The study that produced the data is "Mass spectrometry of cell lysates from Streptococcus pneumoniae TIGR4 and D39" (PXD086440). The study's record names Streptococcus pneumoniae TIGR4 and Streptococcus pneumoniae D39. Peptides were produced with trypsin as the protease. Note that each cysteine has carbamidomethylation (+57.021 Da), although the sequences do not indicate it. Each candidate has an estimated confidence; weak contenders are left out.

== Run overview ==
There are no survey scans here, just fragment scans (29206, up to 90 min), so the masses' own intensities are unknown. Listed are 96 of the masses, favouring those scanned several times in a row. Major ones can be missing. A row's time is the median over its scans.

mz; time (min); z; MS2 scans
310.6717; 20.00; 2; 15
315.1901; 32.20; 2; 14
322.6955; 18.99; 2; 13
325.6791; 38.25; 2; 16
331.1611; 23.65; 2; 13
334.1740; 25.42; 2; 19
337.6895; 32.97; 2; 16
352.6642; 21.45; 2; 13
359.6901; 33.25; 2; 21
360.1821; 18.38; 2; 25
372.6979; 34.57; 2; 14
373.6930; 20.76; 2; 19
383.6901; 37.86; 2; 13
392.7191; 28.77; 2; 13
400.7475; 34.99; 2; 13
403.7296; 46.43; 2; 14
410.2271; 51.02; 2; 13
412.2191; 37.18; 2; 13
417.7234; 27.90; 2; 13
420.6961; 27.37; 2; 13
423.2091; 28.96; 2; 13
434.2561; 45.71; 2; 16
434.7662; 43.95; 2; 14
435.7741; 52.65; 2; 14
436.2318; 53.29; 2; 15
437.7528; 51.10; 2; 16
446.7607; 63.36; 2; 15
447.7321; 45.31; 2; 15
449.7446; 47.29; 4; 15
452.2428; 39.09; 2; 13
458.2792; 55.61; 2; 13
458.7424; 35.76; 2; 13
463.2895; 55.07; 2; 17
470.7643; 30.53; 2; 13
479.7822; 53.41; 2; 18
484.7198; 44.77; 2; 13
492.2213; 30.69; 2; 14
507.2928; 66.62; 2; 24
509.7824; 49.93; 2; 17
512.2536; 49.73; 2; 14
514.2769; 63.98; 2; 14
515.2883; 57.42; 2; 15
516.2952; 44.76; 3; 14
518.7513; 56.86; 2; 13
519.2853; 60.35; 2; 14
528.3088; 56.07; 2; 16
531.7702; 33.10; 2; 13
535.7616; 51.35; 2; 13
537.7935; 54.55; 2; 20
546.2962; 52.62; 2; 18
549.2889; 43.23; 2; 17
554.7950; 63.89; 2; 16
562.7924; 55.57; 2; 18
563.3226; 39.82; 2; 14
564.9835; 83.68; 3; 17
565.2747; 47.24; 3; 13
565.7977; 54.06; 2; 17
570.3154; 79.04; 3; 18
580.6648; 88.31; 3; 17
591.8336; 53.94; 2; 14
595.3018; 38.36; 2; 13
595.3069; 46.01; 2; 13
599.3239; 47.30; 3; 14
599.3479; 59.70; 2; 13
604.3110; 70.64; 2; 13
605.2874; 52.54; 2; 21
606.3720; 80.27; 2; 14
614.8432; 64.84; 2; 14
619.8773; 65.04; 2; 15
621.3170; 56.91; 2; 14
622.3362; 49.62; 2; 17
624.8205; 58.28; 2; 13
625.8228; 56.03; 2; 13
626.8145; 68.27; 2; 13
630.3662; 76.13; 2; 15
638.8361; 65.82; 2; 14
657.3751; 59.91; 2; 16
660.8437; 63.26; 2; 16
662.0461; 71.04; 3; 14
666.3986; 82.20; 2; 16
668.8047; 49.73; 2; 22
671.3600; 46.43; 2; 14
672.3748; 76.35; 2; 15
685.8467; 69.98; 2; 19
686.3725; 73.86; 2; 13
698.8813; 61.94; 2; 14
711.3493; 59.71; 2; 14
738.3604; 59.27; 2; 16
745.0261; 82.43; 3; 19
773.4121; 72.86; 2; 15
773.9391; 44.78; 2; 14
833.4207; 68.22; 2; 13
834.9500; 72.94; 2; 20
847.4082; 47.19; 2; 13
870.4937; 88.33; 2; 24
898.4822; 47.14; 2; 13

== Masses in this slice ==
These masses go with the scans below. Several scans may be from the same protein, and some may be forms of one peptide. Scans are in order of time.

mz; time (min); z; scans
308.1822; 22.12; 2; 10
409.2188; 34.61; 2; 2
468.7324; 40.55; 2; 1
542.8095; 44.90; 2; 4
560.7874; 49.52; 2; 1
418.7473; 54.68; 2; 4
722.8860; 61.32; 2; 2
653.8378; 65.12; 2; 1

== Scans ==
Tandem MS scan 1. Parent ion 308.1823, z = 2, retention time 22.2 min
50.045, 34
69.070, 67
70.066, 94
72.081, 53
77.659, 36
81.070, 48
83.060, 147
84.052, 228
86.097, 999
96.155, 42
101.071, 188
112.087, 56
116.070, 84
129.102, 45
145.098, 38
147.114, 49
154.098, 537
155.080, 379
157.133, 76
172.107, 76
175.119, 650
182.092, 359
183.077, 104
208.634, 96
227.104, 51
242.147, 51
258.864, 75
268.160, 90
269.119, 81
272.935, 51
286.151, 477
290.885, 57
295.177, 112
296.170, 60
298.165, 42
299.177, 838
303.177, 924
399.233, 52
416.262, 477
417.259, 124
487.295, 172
Putative peptide: unassigned

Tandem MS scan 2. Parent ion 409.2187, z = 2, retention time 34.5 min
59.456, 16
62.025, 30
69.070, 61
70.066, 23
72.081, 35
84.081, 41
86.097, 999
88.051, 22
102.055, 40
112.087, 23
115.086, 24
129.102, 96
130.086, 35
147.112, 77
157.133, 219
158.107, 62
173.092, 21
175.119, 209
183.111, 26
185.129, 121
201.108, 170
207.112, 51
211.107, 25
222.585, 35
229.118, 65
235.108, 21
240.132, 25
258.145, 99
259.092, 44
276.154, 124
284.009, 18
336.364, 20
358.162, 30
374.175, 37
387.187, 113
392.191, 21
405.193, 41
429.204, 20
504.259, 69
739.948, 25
Putative peptide: IAEVEEK
Est. probability: 95%
Ion assignments:
147.112  y1
276.154  y2
405.193  y3
504.259  y4
185.129  b2
129.102  y1-18
130.086  y1-17
258.145  y2-18
387.187  y3-18
157.133  a2
211.107  int EV-18
229.118  int EV
259.092  int EE
358.162  int EVE
72.081  imm. V
84.081  imm. K-17
86.097  imm. L/I
102.055  imm. E

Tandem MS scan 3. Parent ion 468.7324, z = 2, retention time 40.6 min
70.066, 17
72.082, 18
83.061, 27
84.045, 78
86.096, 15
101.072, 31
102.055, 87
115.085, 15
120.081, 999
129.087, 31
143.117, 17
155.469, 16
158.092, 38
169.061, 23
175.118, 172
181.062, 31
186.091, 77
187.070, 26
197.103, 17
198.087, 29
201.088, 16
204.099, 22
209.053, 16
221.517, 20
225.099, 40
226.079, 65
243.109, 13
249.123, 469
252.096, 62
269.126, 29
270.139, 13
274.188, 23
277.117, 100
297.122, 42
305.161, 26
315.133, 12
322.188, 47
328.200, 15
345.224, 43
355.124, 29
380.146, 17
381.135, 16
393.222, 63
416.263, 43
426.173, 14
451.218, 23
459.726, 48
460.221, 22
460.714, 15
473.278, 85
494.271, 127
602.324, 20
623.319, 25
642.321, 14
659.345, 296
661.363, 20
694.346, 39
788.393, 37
Putative peptide: QNAETAFR
Est. probability: 99%
Ion assignments:
175.118  y1
322.188  y2
393.222  y3
494.271  y4
623.319  y5
694.346  y6
243.109  b2
158.092  y1-17
305.161  y2-17
225.099  b2-18
226.079  b2-17
297.122  b3-17
101.072  a1
459.726  precursor-18^2
460.221  precursor-17^2
201.088  int AE
84.045  imm. E-18
102.055  imm. E
120.081  imm. F
Likely co-fragmented peptide: FEGEGAAVR [z=2] - y2 274.188, b2 277.117, y3 345.224, y4 416.263, y6 602.324, y7 659.345, y8 788.393

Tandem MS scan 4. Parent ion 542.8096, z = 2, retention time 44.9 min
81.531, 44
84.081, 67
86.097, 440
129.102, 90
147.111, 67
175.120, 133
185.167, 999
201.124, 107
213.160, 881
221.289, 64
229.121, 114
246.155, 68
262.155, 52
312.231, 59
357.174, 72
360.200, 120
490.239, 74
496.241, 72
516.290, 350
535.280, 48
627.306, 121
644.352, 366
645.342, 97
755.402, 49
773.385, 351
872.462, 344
Putative peptide: VLVEQGVNAR
Est. probability: 99%
Ion assignments:
175.120  y1
246.155  y2
360.200  y3
516.290  y5
644.352  y6
773.385  y7
872.462  y8
213.160  b2
312.231  b3
185.167  a2
201.124  int VE-28
229.121  int VE
86.097  imm. L/I

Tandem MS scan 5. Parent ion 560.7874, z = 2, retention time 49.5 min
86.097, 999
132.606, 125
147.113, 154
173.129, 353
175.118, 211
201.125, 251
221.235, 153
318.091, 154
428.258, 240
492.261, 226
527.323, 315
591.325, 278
Putative peptide: ISDDVVAVM[+15.9949]R
Est. probability: 90%
Ion assignments:
175.118  y1
492.261  y4
591.325  y5
201.125  b2
173.129  a2
318.091  int SDD
86.097  imm. L/I

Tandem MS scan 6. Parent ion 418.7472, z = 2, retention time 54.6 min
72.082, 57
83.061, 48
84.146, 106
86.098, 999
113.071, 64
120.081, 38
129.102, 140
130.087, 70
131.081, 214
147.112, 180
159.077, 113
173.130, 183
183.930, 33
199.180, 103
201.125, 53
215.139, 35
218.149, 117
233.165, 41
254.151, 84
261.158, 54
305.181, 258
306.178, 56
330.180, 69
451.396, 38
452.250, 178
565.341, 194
Putative peptide: ASIIFSAK
Est. probability: 99%
Ion assignments:
147.112  y1
218.149  y2
305.181  y3
452.250  y4
565.341  y5
159.077  b2
129.102  y1-18
130.087  y1-17
201.125  y2-17
254.151  b3-18
131.081  a2
233.165  int IF-28
261.158  int IF
86.098  imm. L/I
120.081  imm. F

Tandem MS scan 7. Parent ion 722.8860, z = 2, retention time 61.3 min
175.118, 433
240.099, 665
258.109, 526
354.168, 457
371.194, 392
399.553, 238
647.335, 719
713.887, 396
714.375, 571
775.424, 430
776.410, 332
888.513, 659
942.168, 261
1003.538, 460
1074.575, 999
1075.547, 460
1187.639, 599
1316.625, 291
Putative peptide: QEIADLKEELTR
Est. probability: 99%
Ion assignments:
175.118  y1
647.335  y5
775.424  y6
888.513  y7
1003.538  y8
1074.575  y9
258.109  b2
371.194  b3
240.099  b2-18
354.168  b3-17
713.887  precursor-18^2
714.375  precursor-17^2

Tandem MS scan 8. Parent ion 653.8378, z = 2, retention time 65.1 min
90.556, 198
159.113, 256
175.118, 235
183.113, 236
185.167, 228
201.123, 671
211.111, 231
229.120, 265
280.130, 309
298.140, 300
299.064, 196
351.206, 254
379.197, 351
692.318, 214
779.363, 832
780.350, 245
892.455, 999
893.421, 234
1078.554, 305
Putative peptide: EVSVLSAESVMR
Est. probability: 90%
Ion assignments:
175.118  y1
779.363  y7
892.455  y8
1078.554  y10
229.120  b2
298.140  b3-18
201.123  a2

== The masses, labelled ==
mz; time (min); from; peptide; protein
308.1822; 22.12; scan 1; unassigned; -
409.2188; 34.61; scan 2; IAEVEEK; ddl
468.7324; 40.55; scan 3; QNAETAFR; ddl
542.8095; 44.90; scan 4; VLVEQGVNAR; ddl
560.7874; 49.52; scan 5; ISDDVVAVM[+15.9949]R; ddl
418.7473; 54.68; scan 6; ASIIFSAK; gpsB
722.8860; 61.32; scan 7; QEIADLKEELTR; gpsB
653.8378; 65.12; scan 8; EVSVLSAESVMR; ddl

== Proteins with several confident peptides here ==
- Scans 2, 3, 4, 5 and 8: 5 peptides of D-alanine--D-alanine ligase (ddl, Q04J98). These scans cover residues 17-28, 157-163, 204-213 and 259-276 of its 347 residues.
- Scans 6 and 7: 2 peptides of Cell cycle protein GpsB (gpsB, Q04M95). These scans cover residues 2-9 and 51-62 of its 109 residues.